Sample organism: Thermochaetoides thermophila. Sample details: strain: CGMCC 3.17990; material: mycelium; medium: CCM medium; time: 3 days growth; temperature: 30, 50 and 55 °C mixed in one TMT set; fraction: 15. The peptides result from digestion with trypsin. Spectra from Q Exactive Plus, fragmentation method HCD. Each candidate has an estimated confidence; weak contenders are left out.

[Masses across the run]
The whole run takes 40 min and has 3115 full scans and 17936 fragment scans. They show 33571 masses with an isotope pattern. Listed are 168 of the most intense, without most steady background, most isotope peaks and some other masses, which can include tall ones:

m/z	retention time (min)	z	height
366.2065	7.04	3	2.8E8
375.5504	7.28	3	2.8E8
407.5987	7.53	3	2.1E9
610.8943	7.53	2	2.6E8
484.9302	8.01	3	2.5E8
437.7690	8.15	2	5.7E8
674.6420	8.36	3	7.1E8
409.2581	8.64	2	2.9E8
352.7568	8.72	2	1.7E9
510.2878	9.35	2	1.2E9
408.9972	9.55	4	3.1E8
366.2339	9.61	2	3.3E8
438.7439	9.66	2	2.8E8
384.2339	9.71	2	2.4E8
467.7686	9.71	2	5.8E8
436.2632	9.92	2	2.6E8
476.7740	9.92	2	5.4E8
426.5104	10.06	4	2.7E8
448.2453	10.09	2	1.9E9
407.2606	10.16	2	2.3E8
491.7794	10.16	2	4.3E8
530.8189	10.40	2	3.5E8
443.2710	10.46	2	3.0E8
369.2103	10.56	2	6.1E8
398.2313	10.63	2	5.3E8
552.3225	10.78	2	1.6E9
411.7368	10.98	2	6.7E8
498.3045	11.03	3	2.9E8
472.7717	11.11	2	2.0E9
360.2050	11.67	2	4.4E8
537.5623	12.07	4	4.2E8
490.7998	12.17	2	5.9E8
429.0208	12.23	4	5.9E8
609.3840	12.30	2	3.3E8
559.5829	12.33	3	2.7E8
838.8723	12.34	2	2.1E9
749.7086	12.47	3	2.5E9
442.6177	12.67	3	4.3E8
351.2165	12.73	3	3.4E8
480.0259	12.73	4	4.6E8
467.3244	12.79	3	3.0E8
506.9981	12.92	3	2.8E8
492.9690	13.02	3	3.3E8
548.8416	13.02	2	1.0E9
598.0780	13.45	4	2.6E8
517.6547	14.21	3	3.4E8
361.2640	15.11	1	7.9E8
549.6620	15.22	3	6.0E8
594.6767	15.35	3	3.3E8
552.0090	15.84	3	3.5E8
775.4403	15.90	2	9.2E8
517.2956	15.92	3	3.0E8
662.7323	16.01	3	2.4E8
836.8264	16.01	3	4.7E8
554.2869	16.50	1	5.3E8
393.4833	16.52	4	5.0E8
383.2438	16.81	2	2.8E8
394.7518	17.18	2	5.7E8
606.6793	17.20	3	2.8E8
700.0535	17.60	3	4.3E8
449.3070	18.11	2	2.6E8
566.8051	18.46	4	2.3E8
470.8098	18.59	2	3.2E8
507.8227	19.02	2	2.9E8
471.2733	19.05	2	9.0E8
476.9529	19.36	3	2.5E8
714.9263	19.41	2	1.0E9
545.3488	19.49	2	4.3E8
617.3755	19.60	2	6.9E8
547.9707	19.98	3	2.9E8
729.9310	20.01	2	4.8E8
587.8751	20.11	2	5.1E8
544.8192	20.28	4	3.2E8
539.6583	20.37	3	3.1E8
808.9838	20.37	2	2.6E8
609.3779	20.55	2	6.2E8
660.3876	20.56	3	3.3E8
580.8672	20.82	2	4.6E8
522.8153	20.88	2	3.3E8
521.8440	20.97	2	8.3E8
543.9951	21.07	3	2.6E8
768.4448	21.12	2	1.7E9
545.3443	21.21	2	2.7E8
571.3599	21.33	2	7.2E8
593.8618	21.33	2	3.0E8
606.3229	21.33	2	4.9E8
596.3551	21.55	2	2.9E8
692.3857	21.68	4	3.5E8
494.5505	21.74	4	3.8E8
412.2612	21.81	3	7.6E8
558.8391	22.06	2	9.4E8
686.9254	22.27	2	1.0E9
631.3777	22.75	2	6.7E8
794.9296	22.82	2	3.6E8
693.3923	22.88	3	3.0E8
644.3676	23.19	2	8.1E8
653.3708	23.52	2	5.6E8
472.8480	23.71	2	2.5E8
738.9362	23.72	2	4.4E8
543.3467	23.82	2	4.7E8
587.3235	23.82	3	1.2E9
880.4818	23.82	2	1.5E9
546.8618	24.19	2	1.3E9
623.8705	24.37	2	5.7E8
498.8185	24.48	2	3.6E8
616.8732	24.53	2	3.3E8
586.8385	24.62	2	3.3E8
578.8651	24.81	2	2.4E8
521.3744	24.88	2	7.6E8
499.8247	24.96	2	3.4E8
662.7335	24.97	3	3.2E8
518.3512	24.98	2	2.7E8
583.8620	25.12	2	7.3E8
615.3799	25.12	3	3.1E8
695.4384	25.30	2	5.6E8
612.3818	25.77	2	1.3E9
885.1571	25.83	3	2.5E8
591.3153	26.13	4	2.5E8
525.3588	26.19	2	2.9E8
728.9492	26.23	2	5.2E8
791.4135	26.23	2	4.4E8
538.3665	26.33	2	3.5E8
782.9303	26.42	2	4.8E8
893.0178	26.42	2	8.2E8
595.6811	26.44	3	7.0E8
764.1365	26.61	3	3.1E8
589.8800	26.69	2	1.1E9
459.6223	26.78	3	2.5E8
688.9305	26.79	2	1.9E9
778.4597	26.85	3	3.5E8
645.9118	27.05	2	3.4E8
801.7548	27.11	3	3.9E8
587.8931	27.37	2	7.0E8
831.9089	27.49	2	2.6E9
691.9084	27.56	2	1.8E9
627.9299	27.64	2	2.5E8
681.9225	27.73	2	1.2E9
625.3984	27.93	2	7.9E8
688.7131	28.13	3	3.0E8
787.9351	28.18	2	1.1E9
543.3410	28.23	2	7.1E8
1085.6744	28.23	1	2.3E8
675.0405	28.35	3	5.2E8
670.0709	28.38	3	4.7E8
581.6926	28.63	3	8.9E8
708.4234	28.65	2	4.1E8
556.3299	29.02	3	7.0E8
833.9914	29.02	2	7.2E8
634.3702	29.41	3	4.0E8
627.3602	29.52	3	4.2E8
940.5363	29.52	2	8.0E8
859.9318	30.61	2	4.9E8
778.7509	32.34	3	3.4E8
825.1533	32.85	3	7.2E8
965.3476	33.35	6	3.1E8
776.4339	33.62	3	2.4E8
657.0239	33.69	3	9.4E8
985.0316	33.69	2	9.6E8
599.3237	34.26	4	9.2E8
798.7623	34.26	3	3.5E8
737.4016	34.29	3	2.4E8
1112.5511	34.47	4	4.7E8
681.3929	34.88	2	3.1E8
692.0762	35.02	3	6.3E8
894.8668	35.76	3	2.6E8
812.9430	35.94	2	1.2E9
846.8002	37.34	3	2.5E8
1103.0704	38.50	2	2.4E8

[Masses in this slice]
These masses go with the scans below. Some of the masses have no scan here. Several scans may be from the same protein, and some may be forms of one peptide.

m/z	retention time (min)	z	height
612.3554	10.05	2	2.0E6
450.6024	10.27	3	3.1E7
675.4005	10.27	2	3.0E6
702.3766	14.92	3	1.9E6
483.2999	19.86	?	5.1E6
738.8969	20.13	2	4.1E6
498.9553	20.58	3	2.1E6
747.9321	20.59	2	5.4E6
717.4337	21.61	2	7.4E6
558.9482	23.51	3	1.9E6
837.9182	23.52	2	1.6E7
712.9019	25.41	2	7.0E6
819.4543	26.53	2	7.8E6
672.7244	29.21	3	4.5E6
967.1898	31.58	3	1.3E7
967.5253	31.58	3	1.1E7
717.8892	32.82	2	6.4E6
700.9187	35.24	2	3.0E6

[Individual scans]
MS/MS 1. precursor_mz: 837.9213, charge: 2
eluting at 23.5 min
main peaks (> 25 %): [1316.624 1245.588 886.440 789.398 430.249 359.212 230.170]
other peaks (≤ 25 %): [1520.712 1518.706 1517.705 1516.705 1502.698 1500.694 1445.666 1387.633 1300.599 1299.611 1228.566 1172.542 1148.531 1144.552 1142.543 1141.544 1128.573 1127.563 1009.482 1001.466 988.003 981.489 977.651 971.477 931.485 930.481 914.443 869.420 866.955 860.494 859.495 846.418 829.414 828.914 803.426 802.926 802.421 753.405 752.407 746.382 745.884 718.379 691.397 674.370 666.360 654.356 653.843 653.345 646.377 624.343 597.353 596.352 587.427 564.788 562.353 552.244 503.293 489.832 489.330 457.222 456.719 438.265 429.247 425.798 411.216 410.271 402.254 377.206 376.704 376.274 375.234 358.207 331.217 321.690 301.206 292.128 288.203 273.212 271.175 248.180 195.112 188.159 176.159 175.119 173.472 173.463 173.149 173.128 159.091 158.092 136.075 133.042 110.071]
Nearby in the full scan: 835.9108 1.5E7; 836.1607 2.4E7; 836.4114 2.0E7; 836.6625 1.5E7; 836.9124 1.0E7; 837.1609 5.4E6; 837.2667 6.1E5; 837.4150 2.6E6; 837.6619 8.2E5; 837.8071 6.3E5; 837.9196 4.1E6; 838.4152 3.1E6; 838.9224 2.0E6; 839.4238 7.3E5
Labelled peaks: 175.119 (y1 +R), 288.203 (y2 +I), 375.234 (y3 +S), 503.293 (y4 +Q), 666.360 (y5 +Y), 829.414 (y6 +Y), 886.440 (y7 +G), 1001.466 (y8 +D), 1148.531 (y9 +F), 1245.588 (y10 +P), 1316.624 (y11 +A), 359.212 (b1 +[+229.1629]-E), 430.249 (b2 +A), 674.370 (b4 +PF), 789.398 (b5 +D), 846.418 (b6 +G), 1009.482 (b7 +Y), 1172.542 (b8 +Y), 1300.599 (b9 +Q), 1387.633 (b10 +S), 158.092 (y1-NH3), 271.175 (y2-NH3), 358.207 (y3-NH3), 869.420 (y7-NH3), 1228.566 (y10-NH3), 331.217 (a1), 402.254 (a2), 646.377 (a4), 981.489 (a7), 1144.552 (a8), 828.914 (parent-H2O²⁺), 292.128 (internal YQ), 136.075 (immonium Y), 230.170 (cleaved tag)
Hits:
* [+229.1629]-EAPFDGYYQSIR (confident)
Protein: Crh-like protein (CTHT_0040700, G0SA20, Chaetomium thermophilum)

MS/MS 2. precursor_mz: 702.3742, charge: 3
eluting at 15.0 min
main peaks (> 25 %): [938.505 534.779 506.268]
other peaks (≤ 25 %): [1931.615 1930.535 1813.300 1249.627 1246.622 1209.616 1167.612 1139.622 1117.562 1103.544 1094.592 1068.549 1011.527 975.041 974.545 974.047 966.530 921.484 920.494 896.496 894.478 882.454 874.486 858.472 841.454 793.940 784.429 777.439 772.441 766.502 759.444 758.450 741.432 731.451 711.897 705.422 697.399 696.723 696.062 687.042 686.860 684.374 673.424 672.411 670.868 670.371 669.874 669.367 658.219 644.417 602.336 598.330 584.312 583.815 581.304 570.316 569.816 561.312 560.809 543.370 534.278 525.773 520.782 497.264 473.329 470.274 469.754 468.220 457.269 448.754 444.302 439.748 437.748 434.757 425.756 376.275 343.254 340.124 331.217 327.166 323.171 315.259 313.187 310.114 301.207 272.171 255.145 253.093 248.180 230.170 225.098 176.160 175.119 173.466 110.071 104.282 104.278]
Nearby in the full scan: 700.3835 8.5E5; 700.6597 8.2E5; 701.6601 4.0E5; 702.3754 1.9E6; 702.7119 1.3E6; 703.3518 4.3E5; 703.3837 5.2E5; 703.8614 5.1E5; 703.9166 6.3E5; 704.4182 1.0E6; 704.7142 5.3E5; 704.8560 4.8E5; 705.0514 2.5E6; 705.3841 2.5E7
Labelled peaks: 175.119 (y1 +R), 272.171 (y2 +P), 598.330 (y5 +PQT), 697.399 (y6 +V), 784.429 (y7 +S), 841.454 (y8 +G), 938.505 (y9 +P), 469.754 (y9²⁺), 1094.592 (y11 +GV), 1209.616 (y12 +D), 331.217 (b1 +[+229.1629]-T), 444.302 (b2 +L), 543.370 (b3 +V), 672.411 (b4 +E), 759.444 (b5 +S), 896.496 (b6 +H), 448.754 (b6²⁺), 1011.527 (b7 +D), 506.268 (b7²⁺), 1068.549 (b8 +G), 534.779 (b8²⁺), 1167.612 (b9 +V), 584.312 (b9²⁺), 255.145 (y2-NH3), 581.304 (y5-NH3), 920.494 (y9-H2O), 921.484 (y9-NH3), 741.432 (b5-H2O), 439.748 (b6-H2O²⁺), 497.264 (b7-H2O²⁺), 525.773 (b8-H2O²⁺), 644.417 (a4), 731.451 (a5), 1139.622 (a9), 225.098 (internal SH), 253.093 (internal HD), 310.114 (internal HDG), 327.166 (internal PQT), 340.124 (internal SHD), 110.071 (immonium H), 230.170 (cleaved tag)
Hits:
* [+229.1629]-TLVESHDGVPGSVPQTPR (confident)
Protein: Protein MLP1 homolog (MLP1, G0SA56, Chaetomium thermophilum)

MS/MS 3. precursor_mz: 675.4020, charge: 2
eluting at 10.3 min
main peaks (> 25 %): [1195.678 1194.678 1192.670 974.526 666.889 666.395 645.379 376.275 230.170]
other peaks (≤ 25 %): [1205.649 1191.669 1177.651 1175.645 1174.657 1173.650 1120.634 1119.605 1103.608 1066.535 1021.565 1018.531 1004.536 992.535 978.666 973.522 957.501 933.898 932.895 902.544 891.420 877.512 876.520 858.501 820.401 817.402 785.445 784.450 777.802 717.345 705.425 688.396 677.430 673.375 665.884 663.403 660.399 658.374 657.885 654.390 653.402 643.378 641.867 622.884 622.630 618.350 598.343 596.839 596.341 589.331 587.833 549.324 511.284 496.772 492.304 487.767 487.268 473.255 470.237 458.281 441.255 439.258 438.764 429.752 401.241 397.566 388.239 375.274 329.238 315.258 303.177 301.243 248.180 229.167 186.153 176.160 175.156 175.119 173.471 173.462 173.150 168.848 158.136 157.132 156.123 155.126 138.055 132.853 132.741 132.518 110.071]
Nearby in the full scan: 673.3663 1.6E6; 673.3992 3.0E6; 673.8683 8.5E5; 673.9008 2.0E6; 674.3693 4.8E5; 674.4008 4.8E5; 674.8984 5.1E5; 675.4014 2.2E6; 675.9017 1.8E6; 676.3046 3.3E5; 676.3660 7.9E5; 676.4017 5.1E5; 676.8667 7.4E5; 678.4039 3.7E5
Labelled peaks: 376.275 (y1 +K[+229.1629]), 645.379 (y4 +PGD), 401.241 (y5²⁺ +R), 858.501 (y6 +G), 429.752 (y6²⁺), 1021.565 (y7 +Y), 511.284 (y7²⁺), 329.238 (b1 +[+229.1629]-V), 492.304 (b2 +Y), 549.324 (b3 +G), 705.425 (b4 +R), 974.526 (b7 +PGD), 487.767 (b7²⁺), 784.450 (y5-NH3), 1004.536 (y7-NH3), 688.396 (b4-NH3), 785.445 (b5-NH3), 957.501 (b7-NH3), 301.243 (a1), 677.430 (a4), 666.395 (parent-H2O²⁺), 666.889 (parent-NH3²⁺), 230.170 (cleaved tag)
Hits:
* [+229.1629]-VYGRPGDK[+229.1629] (probable)
Protein: Amidohydrolase-related domain-containing protein (CTHT_0019320, G0S318, Chaetomium thermophilum)

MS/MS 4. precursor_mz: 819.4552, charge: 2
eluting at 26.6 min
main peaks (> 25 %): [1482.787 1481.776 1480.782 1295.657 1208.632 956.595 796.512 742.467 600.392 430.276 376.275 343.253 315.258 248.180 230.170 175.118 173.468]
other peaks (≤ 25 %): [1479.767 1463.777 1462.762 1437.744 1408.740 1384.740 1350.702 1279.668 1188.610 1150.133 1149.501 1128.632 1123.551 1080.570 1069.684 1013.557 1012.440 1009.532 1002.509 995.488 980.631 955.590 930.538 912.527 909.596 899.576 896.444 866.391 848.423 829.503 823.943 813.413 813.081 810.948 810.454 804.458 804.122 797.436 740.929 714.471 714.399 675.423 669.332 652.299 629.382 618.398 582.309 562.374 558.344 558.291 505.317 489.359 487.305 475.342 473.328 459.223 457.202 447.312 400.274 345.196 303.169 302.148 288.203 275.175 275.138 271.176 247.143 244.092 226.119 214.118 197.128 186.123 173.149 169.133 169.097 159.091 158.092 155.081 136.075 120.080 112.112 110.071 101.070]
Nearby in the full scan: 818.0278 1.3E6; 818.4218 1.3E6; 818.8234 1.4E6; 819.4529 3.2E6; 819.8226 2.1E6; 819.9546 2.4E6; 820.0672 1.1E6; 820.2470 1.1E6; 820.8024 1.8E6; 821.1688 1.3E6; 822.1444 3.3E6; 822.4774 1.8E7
Labelled peaks: 175.118 (y1 +R), 288.203 (y2 +I), 430.276 (y4 +AA), 896.444 (y8), 1009.532 (y9 +L), 1080.570 (y10 +A), 1295.657 (y12 +SQ), 343.253 (b1 +[+229.1629]-I), 558.344 (b3 +SQ), 629.382 (b4 +A), 742.467 (b5 +L), 829.503 (b6 +S), 930.538 (b7 +T), 1208.632 (b9 +YD), 1279.668 (b10 +A), 1350.702 (b11 +A), 1463.777 (b12 +I), 158.092 (y1-NH3), 271.176 (y2-NH3), 912.527 (b7-H2O), 315.258 (a1), 714.471 (a5), 810.454 (parent-H2O²⁺), 810.948 (parent-NH3²⁺), 101.070 (immonium Q), 136.075 (immonium Y), 230.170 (cleaved tag)
Hits:
* [+229.1629]-ISQALSTYDAAIR (confident)
Protein: Putative oxysterol-binding protein (CTHT_0014900, G0S1U9, Chaetomium thermophilum)

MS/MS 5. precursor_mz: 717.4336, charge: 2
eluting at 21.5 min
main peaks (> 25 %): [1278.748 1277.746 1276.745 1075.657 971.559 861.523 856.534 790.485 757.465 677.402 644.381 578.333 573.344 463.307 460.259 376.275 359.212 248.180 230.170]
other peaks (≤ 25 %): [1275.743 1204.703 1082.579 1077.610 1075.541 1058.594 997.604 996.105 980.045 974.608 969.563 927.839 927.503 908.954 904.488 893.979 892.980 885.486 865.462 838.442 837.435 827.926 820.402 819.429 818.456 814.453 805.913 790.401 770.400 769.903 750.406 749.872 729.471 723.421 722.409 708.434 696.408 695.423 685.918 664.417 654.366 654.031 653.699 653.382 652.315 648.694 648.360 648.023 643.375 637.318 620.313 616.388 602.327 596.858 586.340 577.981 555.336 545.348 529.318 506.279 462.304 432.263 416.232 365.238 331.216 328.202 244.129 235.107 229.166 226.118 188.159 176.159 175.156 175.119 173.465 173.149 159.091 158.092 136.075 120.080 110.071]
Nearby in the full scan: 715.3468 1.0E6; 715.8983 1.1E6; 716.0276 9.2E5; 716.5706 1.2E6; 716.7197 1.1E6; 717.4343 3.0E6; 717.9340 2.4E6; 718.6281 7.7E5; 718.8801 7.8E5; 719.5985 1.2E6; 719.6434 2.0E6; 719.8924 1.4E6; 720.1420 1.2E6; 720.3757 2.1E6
Labelled peaks: 376.275 (y1 +K[+229.1629]), 463.307 (y2 +S), 578.333 (y3 +D), 677.402 (y4 +V), 790.485 (y5 +I), 861.523 (y6 +A), 974.608 (y7 +L), 1075.657 (y8 +T), 359.212 (b1 +[+229.1629]-E), 460.259 (b2 +T), 573.344 (b3 +L), 644.381 (b4 +A), 757.465 (b5 +I), 856.534 (b6 +V), 971.559 (b7 +D), 1058.594 (b8 +S), 555.336 (b3-H2O), 331.216 (a1), 432.263 (a2), 545.348 (a3), 616.388 (a4), 729.471 (a5), 708.434 (parent-H2O²⁺), 230.170 (cleaved tag)
Hits:
* [+229.1629]-ETLAIVDSK[+229.1629] (confident)
Protein: Protein MLP1 homolog (MLP1, G0SA56, Chaetomium thermophilum)

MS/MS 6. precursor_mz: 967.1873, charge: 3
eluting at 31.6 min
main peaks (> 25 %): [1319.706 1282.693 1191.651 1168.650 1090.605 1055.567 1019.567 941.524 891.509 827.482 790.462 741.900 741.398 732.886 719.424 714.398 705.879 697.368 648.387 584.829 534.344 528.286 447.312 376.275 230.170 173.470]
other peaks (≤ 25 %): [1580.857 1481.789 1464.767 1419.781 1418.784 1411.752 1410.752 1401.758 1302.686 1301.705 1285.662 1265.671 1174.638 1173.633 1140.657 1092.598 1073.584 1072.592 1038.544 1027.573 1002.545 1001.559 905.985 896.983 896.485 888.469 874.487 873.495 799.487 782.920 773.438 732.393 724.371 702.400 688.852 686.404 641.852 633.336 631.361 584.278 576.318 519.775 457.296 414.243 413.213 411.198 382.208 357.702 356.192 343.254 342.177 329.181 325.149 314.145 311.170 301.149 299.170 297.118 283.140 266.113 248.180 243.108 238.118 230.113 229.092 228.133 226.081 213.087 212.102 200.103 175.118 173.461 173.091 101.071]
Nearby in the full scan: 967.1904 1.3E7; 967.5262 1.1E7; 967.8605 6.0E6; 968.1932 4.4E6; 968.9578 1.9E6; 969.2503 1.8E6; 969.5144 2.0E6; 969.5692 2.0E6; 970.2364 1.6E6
Labelled peaks: 376.275 (y1 +K[+229.1629]), 447.312 (y2 +A), 534.344 (y3 +S), 648.387 (y4 +N), 719.424 (y5 +A), 790.462 (y6 +A), 891.509 (y7 +T), 1019.567 (y8 +Q), 1090.605 (y9 +A), 1191.651 (y10 +T), 1319.706 (y11 +Q), 1418.784 (y12 +V), 343.254 (b1 +[+229.1629]-L), 457.296 (b2 +N), 714.398 (b4 +QE), 827.482 (b5 +I), 941.524 (b6 +N), 1055.567 (b7 +N), 1168.650 (b8 +L), 1282.693 (b9 +N), 1410.752 (b10 +Q), 1481.789 (b11 +A), 1580.857 (b12 +V), 631.361 (y4-NH3), 702.400 (y5-NH3), 773.438 (y6-NH3), 873.495 (y7-H2O), 874.487 (y7-NH3), 1001.559 (y8-H2O), 1002.545 (y8-NH3), 1072.592 (y9-H2O), 1073.584 (y9-NH3), 1173.633 (y10-H2O), 1301.705 (y11-H2O), 1302.686 (y11-NH3), 1401.758 (y12-NH3), 697.368 (b4-NH3), 1038.544 (b7-NH3), 1265.671 (b9-NH3), 1464.767 (b11-NH3), 686.404 (a4), 799.487 (a5), 1027.573 (a7), 1140.657 (a8), 173.091 (internal TA), 200.103 (internal QA), 212.102 (internal QT-H2O), 228.133 (internal IN), 229.092 (internal NN), 230.113 (internal QT), 243.108 (internal NQ), 283.140 (internal QTA-H2O), 299.170 (internal QAV), 301.149 (internal QTA), 311.170 (internal VQT-H2O), 314.145 (internal NQA), 329.181 (internal VQT), 342.177 (internal INN), 356.192 (internal LNQ), 413.213 (internal NQAV), 101.071 (immonium Q), 230.170 (cleaved tag), 1411.752 (b10 iso1), 1419.781 (y12 iso1)
Hits:
* [+229.1629]-LNQEINNLNQAVQTAQTAANSAK[+229.1629] (confident)
Protein: Protein MLP1 homolog (MLP1, G0SA56, Chaetomium thermophilum)

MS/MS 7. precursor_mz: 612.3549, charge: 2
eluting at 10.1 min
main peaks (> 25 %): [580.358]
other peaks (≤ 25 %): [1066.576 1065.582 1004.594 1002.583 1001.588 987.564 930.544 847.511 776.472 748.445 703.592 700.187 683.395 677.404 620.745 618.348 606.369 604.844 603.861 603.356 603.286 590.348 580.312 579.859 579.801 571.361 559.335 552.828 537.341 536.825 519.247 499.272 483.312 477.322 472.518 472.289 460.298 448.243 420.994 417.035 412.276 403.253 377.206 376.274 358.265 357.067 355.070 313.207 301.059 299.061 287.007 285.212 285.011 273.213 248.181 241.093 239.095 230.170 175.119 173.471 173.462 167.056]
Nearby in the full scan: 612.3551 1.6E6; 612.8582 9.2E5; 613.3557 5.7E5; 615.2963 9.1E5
Labelled peaks: 376.274 (y1 +K[+229.1629]), 477.322 (y2 +T), 606.369 (y3 +E), 677.404 (y4 +A), 748.445 (y5 +A), 847.511 (y6 +V), 377.206 (b1 +[+229.1629]-M[+15.9949]), 618.348 (b4 +VAA), 358.265 (y1-H2O), 460.298 (y2-NH3), 412.276 (b2-CH4SO), 483.312 (b3-CH4SO), 683.395 (b5-CH4SO), 580.358 (parent-CH4SO²⁺), 603.356 (parent-H2O²⁺), 230.170 (cleaved tag), 603.861 (parent-H2O²⁺ iso1)
Hits:
* [+229.1629]-M[+15.9949]VAAETK[+229.1629] (probable)
Protein: Protein MLP1 homolog (MLP1, G0SA56, Chaetomium thermophilum)

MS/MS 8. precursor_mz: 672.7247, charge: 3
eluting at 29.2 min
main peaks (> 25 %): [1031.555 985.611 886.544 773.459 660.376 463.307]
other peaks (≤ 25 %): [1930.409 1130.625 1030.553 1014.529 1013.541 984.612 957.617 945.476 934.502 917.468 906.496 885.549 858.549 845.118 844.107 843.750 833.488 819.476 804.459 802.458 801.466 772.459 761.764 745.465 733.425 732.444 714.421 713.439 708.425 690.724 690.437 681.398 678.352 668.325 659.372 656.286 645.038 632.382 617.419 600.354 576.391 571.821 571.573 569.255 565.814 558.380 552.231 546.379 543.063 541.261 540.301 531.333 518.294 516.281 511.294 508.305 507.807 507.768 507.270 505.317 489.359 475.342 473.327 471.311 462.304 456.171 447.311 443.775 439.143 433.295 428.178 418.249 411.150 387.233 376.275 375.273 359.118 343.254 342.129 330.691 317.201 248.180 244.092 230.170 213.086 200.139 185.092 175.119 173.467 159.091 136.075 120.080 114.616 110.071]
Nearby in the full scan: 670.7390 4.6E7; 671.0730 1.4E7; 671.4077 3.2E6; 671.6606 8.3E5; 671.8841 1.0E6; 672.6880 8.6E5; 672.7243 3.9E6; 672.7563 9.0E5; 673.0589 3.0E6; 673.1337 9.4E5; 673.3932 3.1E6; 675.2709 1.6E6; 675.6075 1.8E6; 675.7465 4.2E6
Labelled peaks: 376.275 (y1 +K[+229.1629]), 463.307 (y2 +S), 576.391 (y3 +L), 690.437 (y4 +N), 819.476 (y5 +E), 934.502 (y6 +D), 1031.555 (y7 +P), 516.281 (y7²⁺), 1130.625 (y8 +V), 565.814 (y8²⁺), 317.201 (b1 +[+229.1629]-S), 418.249 (b2 +T), 531.333 (b3 +L), 660.376 (b4 +E), 773.459 (b5 +L), 886.544 (b6 +I), 985.611 (b7 +V), 558.380 (y3-H2O), 801.466 (y5-H2O), 917.468 (y6-NH3), 1013.541 (y7-H2O), 1014.529 (y7-NH3), 507.768 (y7-NH3²⁺), 632.382 (a4), 745.465 (a5), 858.549 (a6), 957.617 (a7), 185.092 (internal PD-CO), 213.086 (internal PD), 244.092 (internal EN), 342.129 (internal PDE), 359.118 (internal DEN), 456.171 (internal PDEN), 569.255 (internal PDENL), 656.286 (internal PDENLS), 230.170 (cleaved tag)
Hits:
* [+229.1629]-STLELIVPDENLSK[+229.1629] (confident)
Protein: Amidohydrolase-related domain-containing protein (CTHT_0019320, G0S318, Chaetomium thermophilum)

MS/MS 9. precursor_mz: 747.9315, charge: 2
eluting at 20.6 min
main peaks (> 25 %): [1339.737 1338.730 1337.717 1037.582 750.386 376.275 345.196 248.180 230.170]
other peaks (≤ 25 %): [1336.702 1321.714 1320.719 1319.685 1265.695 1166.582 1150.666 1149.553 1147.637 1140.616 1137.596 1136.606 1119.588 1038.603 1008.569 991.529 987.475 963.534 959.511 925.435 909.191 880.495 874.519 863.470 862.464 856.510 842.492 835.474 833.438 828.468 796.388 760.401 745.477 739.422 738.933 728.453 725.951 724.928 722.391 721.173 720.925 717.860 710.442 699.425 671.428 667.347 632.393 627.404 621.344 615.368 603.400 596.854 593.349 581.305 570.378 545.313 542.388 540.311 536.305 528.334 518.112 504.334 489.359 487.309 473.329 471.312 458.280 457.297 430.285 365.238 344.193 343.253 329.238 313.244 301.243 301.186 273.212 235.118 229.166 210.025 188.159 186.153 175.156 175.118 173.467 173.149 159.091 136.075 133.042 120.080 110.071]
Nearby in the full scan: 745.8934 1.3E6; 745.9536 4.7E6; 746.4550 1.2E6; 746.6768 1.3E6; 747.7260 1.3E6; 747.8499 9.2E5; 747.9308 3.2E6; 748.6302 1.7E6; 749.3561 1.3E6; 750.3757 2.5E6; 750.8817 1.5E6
Labelled peaks: 376.275 (y1 +K[+229.1629]), 504.334 (y2 +Q), 632.393 (y3 +Q), 745.477 (y4 +L), 874.519 (y5 +E), 1037.582 (y6 +Y), 1150.666 (y7 +I), 345.196 (b1 +[+229.1629]-D), 458.280 (b2 +I), 621.344 (b3 +Y), 750.386 (b4 +E), 863.470 (b5 +L), 991.529 (b6 +Q), 1119.588 (b7 +Q), 487.309 (y2-NH3), 615.368 (y3-NH3), 728.453 (y4-NH3), 856.510 (y5-H2O), 430.285 (a2), 593.349 (a3), 722.391 (a4), 835.474 (a5), 963.534 (a6), 738.933 (parent-H2O²⁺), 739.422 (parent-NH3²⁺), 136.075 (immonium Y), 230.170 (cleaved tag)
Hits:
* [+229.1629]-DIYELQQK[+229.1629] (confident)
Protein: Protein MLP1 homolog (MLP1, G0SA56, Chaetomium thermophilum)

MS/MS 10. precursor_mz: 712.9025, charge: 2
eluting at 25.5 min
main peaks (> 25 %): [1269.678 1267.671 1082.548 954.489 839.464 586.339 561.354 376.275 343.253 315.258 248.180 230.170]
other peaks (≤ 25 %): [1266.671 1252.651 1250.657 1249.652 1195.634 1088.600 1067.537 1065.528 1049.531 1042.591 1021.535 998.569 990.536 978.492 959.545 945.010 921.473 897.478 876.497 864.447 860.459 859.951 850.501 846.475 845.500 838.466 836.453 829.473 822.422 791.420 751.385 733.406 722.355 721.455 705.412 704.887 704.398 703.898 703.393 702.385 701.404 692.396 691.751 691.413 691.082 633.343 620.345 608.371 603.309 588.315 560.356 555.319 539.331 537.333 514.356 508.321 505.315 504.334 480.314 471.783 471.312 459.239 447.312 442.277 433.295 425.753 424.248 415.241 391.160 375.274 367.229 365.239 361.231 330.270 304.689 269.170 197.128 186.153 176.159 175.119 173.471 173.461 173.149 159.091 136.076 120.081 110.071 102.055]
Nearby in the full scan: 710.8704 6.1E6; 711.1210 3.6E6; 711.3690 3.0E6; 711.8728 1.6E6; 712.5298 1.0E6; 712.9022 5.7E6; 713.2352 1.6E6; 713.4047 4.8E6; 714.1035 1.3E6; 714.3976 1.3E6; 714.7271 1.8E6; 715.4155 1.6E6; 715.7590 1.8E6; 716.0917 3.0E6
Labelled peaks: 376.275 (y1 +K[+229.1629]), 447.312 (y2 +A), 504.334 (y3 +G), 561.354 (y4 +G), 692.396 (y5 +M), 839.464 (y6 +F), 954.489 (y7 +D), 1082.548 (y8 +Q), 343.253 (b1 +[+229.1629]-I), 471.312 (b2 +Q), 586.339 (b3 +D), 733.406 (b4 +F), 864.447 (b5 +M), 921.473 (b6 +G), 978.492 (b7 +G), 1049.531 (b8 +A), 1065.528 (y8-NH3), 315.258 (a1), 705.412 (a4), 836.453 (a5), 1021.535 (a8), 703.898 (parent-H2O²⁺), 391.160 (internal QDF), 120.081 (immonium F), 230.170 (cleaved tag), 704.398 (parent-H2O²⁺ iso1)
Hits:
* [+229.1629]-IQDFMGGAK[+229.1629] (confident)
Protein: Crh-like protein (CTHT_0040700, G0SA20, Chaetomium thermophilum)

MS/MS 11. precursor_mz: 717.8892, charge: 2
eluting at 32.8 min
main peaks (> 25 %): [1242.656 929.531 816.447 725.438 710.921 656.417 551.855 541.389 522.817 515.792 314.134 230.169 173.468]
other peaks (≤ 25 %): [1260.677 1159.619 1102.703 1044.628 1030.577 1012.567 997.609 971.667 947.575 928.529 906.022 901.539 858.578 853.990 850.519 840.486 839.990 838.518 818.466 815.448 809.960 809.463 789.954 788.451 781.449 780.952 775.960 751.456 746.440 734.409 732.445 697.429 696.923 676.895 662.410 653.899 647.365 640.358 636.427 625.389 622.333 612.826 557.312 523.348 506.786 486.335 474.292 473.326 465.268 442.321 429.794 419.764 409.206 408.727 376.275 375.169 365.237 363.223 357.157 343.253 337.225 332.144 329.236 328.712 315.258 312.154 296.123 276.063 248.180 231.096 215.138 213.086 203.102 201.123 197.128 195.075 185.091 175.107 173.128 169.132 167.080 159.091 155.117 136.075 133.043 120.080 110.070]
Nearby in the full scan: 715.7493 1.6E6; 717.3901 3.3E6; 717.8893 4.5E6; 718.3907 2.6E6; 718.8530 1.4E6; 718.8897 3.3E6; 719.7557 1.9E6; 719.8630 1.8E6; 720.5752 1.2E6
Labelled peaks: 175.107 (y2 +VG), 329.236 (b1 +[+229.1629]-V), 442.321 (b2 +L), 541.389 (b3 +V), 656.417 (b4 +D), 816.447 (b5 +C[+57.0215]), 929.531 (b6 +L), 1030.577 (b7 +T), 1159.619 (b8 +E), 1260.677 (b9 +T), 1012.567 (b7-H2O), 1242.656 (b9-H2O), 788.451 (a5), 901.539 (a6), 314.134 (internal TET-H2O), 332.144 (internal TET), 357.157 (internal C[+57.0215]LT-H2O), 375.169 (internal C[+57.0215]LT), 133.043 (immonium C(cam)), 230.169 (cleaved tag)
Hits:
* [+229.1629]-VLVDC[+57.0215]LTETVG (confident)
Protein: Exosome complex component MTR3 (MTR3, P0CT46, Chaetomium thermophilum)

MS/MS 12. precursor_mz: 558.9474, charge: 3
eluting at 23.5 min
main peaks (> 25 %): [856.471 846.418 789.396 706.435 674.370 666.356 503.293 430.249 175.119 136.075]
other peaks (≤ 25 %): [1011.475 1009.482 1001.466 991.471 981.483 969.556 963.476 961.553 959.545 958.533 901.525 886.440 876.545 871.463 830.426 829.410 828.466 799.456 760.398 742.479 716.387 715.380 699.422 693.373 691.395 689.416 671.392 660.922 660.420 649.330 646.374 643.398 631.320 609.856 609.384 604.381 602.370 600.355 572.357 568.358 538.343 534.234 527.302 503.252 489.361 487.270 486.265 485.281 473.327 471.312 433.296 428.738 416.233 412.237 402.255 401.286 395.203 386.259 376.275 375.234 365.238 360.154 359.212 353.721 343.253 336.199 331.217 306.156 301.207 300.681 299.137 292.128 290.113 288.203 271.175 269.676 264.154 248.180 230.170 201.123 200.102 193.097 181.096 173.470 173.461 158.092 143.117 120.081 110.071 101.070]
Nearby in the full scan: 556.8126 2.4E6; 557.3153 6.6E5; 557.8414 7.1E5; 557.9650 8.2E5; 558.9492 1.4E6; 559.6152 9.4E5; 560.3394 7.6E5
Same neutral mass as scan 1, in a different charge state and at about the same time. The peaks in common include that scan's b7, y1, y2, y3, y4, y5, y7 and y8.
Labelled peaks: 175.119 (y1 +R), 288.203 (y2 +I), 375.234 (y3 +S), 503.293 (y4 +Q), 666.356 (y5 +Y), 886.440 (y7 +GY), 1001.466 (y8 +D), 359.212 (b1 +[+229.1629]-E), 430.249 (b2 +A), 527.302 (b3 +P), 674.370 (b4 +F), 789.396 (b5 +D), 846.418 (b6 +G), 1009.482 (b7 +Y), 158.092 (y1-NH3), 271.175 (y2-NH3), 485.281 (y4-H2O), 486.265 (y4-NH3), 649.330 (y5-NH3), 412.237 (b2-H2O), 991.471 (b7-H2O), 331.217 (a1), 402.255 (a2), 646.374 (a4), 981.483 (a7), 201.123 (internal SI), 292.128 (internal YQ), 360.154 (internal PFD), 101.070 (immonium Q), 120.081 (immonium F), 136.075 (immonium Y), 230.170 (cleaved tag)
Hits:
* [+229.1629]-EAPFDGYYQSIR (confident)
Protein: Crh-like protein (CTHT_0040700, G0SA20, Chaetomium thermophilum)

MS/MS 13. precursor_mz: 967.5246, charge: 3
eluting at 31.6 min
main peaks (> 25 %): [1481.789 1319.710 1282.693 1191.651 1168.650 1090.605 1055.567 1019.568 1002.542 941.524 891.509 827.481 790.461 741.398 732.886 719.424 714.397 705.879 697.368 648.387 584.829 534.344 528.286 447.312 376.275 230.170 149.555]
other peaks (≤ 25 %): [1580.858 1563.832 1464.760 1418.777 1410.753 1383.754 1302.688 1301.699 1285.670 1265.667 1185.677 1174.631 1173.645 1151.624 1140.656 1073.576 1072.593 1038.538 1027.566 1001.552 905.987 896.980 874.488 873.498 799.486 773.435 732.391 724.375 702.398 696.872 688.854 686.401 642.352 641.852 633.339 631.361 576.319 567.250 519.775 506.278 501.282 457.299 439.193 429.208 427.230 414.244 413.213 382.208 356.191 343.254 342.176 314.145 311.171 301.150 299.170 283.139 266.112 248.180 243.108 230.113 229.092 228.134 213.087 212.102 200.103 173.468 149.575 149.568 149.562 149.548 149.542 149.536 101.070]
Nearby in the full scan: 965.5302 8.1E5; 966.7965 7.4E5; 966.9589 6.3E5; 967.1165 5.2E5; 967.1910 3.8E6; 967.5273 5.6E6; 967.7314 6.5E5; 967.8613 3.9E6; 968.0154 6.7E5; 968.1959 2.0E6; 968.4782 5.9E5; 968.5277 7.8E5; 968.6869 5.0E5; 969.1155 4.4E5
Labelled peaks: 376.275 (y1 +K[+229.1629]), 447.312 (y2 +A), 534.344 (y3 +S), 648.387 (y4 +N), 719.424 (y5 +A), 790.461 (y6 +A), 891.509 (y7 +T), 1019.568 (y8 +Q), 1090.605 (y9 +A), 1191.651 (y10 +T), 1319.710 (y11 +Q), 1418.777 (y12 +V), 343.254 (b1 +[+229.1629]-L), 457.299 (b2 +N), 714.397 (b4 +QE), 827.481 (b5 +I), 941.524 (b6 +N), 1055.567 (b7 +N), 1168.650 (b8 +L), 1282.693 (b9 +N), 1410.753 (b10 +Q), 1481.789 (b11 +A), 1580.858 (b12 +V), 631.361 (y4-NH3), 702.398 (y5-NH3), 773.435 (y6-NH3), 873.498 (y7-H2O), 874.488 (y7-NH3), 1001.552 (y8-H2O), 1002.542 (y8-NH3), 501.282 (y8-H2O²⁺), 1072.593 (y9-H2O), 1073.576 (y9-NH3), 1173.645 (y10-H2O), 1174.631 (y10-NH3), 1301.699 (y11-H2O), 1302.688 (y11-NH3), 697.368 (b4-NH3), 1038.538 (b7-NH3), 1151.624 (b8-NH3), 1265.667 (b9-NH3), 1464.760 (b11-NH3), 1563.832 (b12-NH3), 686.401 (a4), 799.486 (a5), 1027.566 (a7), 1140.656 (a8), 200.103 (internal QA), 212.102 (internal QT-H2O), 228.134 (internal IN), 229.092 (internal NN), 230.113 (internal QT), 243.108 (internal NQ), 283.139 (internal QTA-H2O), 299.170 (internal QAV), 301.150 (internal QTA), 314.145 (internal NQA), 342.176 (internal INN), 356.191 (internal LNQ), 413.213 (internal NQAV), 427.230 (internal LNQA), 429.208 (internal QTAQ), 101.070 (immonium Q), 230.170 (cleaved tag)
Hits:
* [+229.1629]-LNQEINNLNQAVQTAQTAANSAK[+229.1629] picked at isotope +1 (confident)
Protein: Protein MLP1 homolog (MLP1, G0SA56, Chaetomium thermophilum)

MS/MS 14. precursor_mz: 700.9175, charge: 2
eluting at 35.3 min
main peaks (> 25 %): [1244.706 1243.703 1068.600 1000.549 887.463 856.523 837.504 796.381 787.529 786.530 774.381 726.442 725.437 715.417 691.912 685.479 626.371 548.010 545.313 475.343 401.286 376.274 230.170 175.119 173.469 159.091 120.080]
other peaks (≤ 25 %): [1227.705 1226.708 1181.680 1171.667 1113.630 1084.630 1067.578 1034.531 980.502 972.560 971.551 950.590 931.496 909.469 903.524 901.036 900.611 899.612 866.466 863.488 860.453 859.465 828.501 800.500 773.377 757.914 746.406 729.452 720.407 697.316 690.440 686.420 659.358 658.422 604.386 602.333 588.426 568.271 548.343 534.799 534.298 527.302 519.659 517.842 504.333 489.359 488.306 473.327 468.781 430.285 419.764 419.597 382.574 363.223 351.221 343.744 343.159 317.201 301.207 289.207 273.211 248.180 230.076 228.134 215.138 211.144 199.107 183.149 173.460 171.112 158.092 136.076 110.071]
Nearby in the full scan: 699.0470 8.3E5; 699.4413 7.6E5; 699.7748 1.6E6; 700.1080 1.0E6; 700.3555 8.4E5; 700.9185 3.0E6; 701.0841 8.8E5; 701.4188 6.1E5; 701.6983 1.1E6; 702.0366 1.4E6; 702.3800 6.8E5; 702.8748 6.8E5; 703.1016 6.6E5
Labelled peaks: 175.119 (y1 +R), 401.286 (y3 +LL), 686.420 (y6 +IGD), 856.523 (y8 +GL), 971.551 (y9 +N[+0.9840]), 1084.630 (y10 +L), 317.201 (b1 +[+229.1629]-S), 430.285 (b2 +L), 545.313 (b3 +N[+0.9840]), 602.333 (b4 +G), 715.417 (b5 +L), 828.501 (b6 +I), 1000.549 (b8 +GD), 1113.630 (b9 +L), 1226.708 (b10 +L), 158.092 (y1-NH3), 419.764 (y8-H2O²⁺), 527.302 (b3-H2O), 289.207 (a1), 800.500 (a6), 972.560 (a8), 691.912 (parent-H2O²⁺), 230.170 (cleaved tag), 1227.705 (b10 iso1)
Hits:
* [+229.1629]-SLN[+0.9840]GLIGDLLR (confident)
Protein: Putative oxysterol-binding protein (CTHT_0014900, G0S1U9, Chaetomium thermophilum)

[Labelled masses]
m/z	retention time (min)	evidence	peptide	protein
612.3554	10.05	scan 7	[+229.1629]-M[+15.9949]VAAETK[+229.1629]	MLP1
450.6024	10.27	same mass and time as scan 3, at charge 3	[+229.1629]-VYGRPGDK[+229.1629]	Amidohydrolase-related domain-containing protein (G0S318)
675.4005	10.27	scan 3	[+229.1629]-VYGRPGDK[+229.1629]	Amidohydrolase-related domain-containing protein (G0S318)
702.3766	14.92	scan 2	[+229.1629]-TLVESHDGVPGSVPQTPR	MLP1
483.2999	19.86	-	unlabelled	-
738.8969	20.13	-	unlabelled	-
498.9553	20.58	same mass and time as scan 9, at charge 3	[+229.1629]-DIYELQQK[+229.1629]	MLP1
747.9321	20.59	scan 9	[+229.1629]-DIYELQQK[+229.1629]	MLP1
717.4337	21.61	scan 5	[+229.1629]-ETLAIVDSK[+229.1629]	MLP1
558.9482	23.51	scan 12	[+229.1629]-EAPFDGYYQSIR	Crh-like protein (G0SA20)
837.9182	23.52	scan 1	[+229.1629]-EAPFDGYYQSIR	Crh-like protein (G0SA20)
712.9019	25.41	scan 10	[+229.1629]-IQDFMGGAK[+229.1629]	Crh-like protein (G0SA20)
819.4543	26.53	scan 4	[+229.1629]-ISQALSTYDAAIR	Putative oxysterol-binding protein (G0S1U9)
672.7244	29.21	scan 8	[+229.1629]-STLELIVPDENLSK[+229.1629]	Amidohydrolase-related domain-containing protein (G0S318)
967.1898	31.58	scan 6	[+229.1629]-LNQEINNLNQAVQTAQTAANSAK[+229.1629]	MLP1
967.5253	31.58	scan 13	[+229.1629]-LNQEINNLNQAVQTAQTAANSAK[+229.1629] picked at isotope +1	MLP1
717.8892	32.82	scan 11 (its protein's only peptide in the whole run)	[+229.1629]-VLVDC[+57.0215]LTETVG	MTR3 (rests on one peptide)
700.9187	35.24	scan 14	[+229.1629]-SLN[+0.9840]GLIGDLLR	Putative oxysterol-binding protein (G0S1U9)

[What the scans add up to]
- Scans 1, 10 and 12: 2 peptides of Crh-like protein (CTHT_0040700, G0SA20, Chaetomium thermophilum). These scans cover residues 234-254 of its 383 residues.
- Scans 2, 5, 6, 7, 9 and 13: 5 peptides of Protein MLP1 homolog (MLP1, G0SA56, Chaetomium thermophilum). These scans cover residues 135-143, 164-186, 360-377, 566-573 and 1733-1739 of its 2085 residues.
- Scans 3 and 8: 2 peptides of Amidohydrolase-related domain-containing protein (CTHT_0019320, G0S318, Chaetomium thermophilum). These scans cover residues 303-310 and 567-580 of its 984 residues.
- Scans 4 and 14: 2 peptides of Putative oxysterol-binding protein (CTHT_0014900, G0S1U9, Chaetomium thermophilum). These scans cover residues 634-657 of its 1244 residues.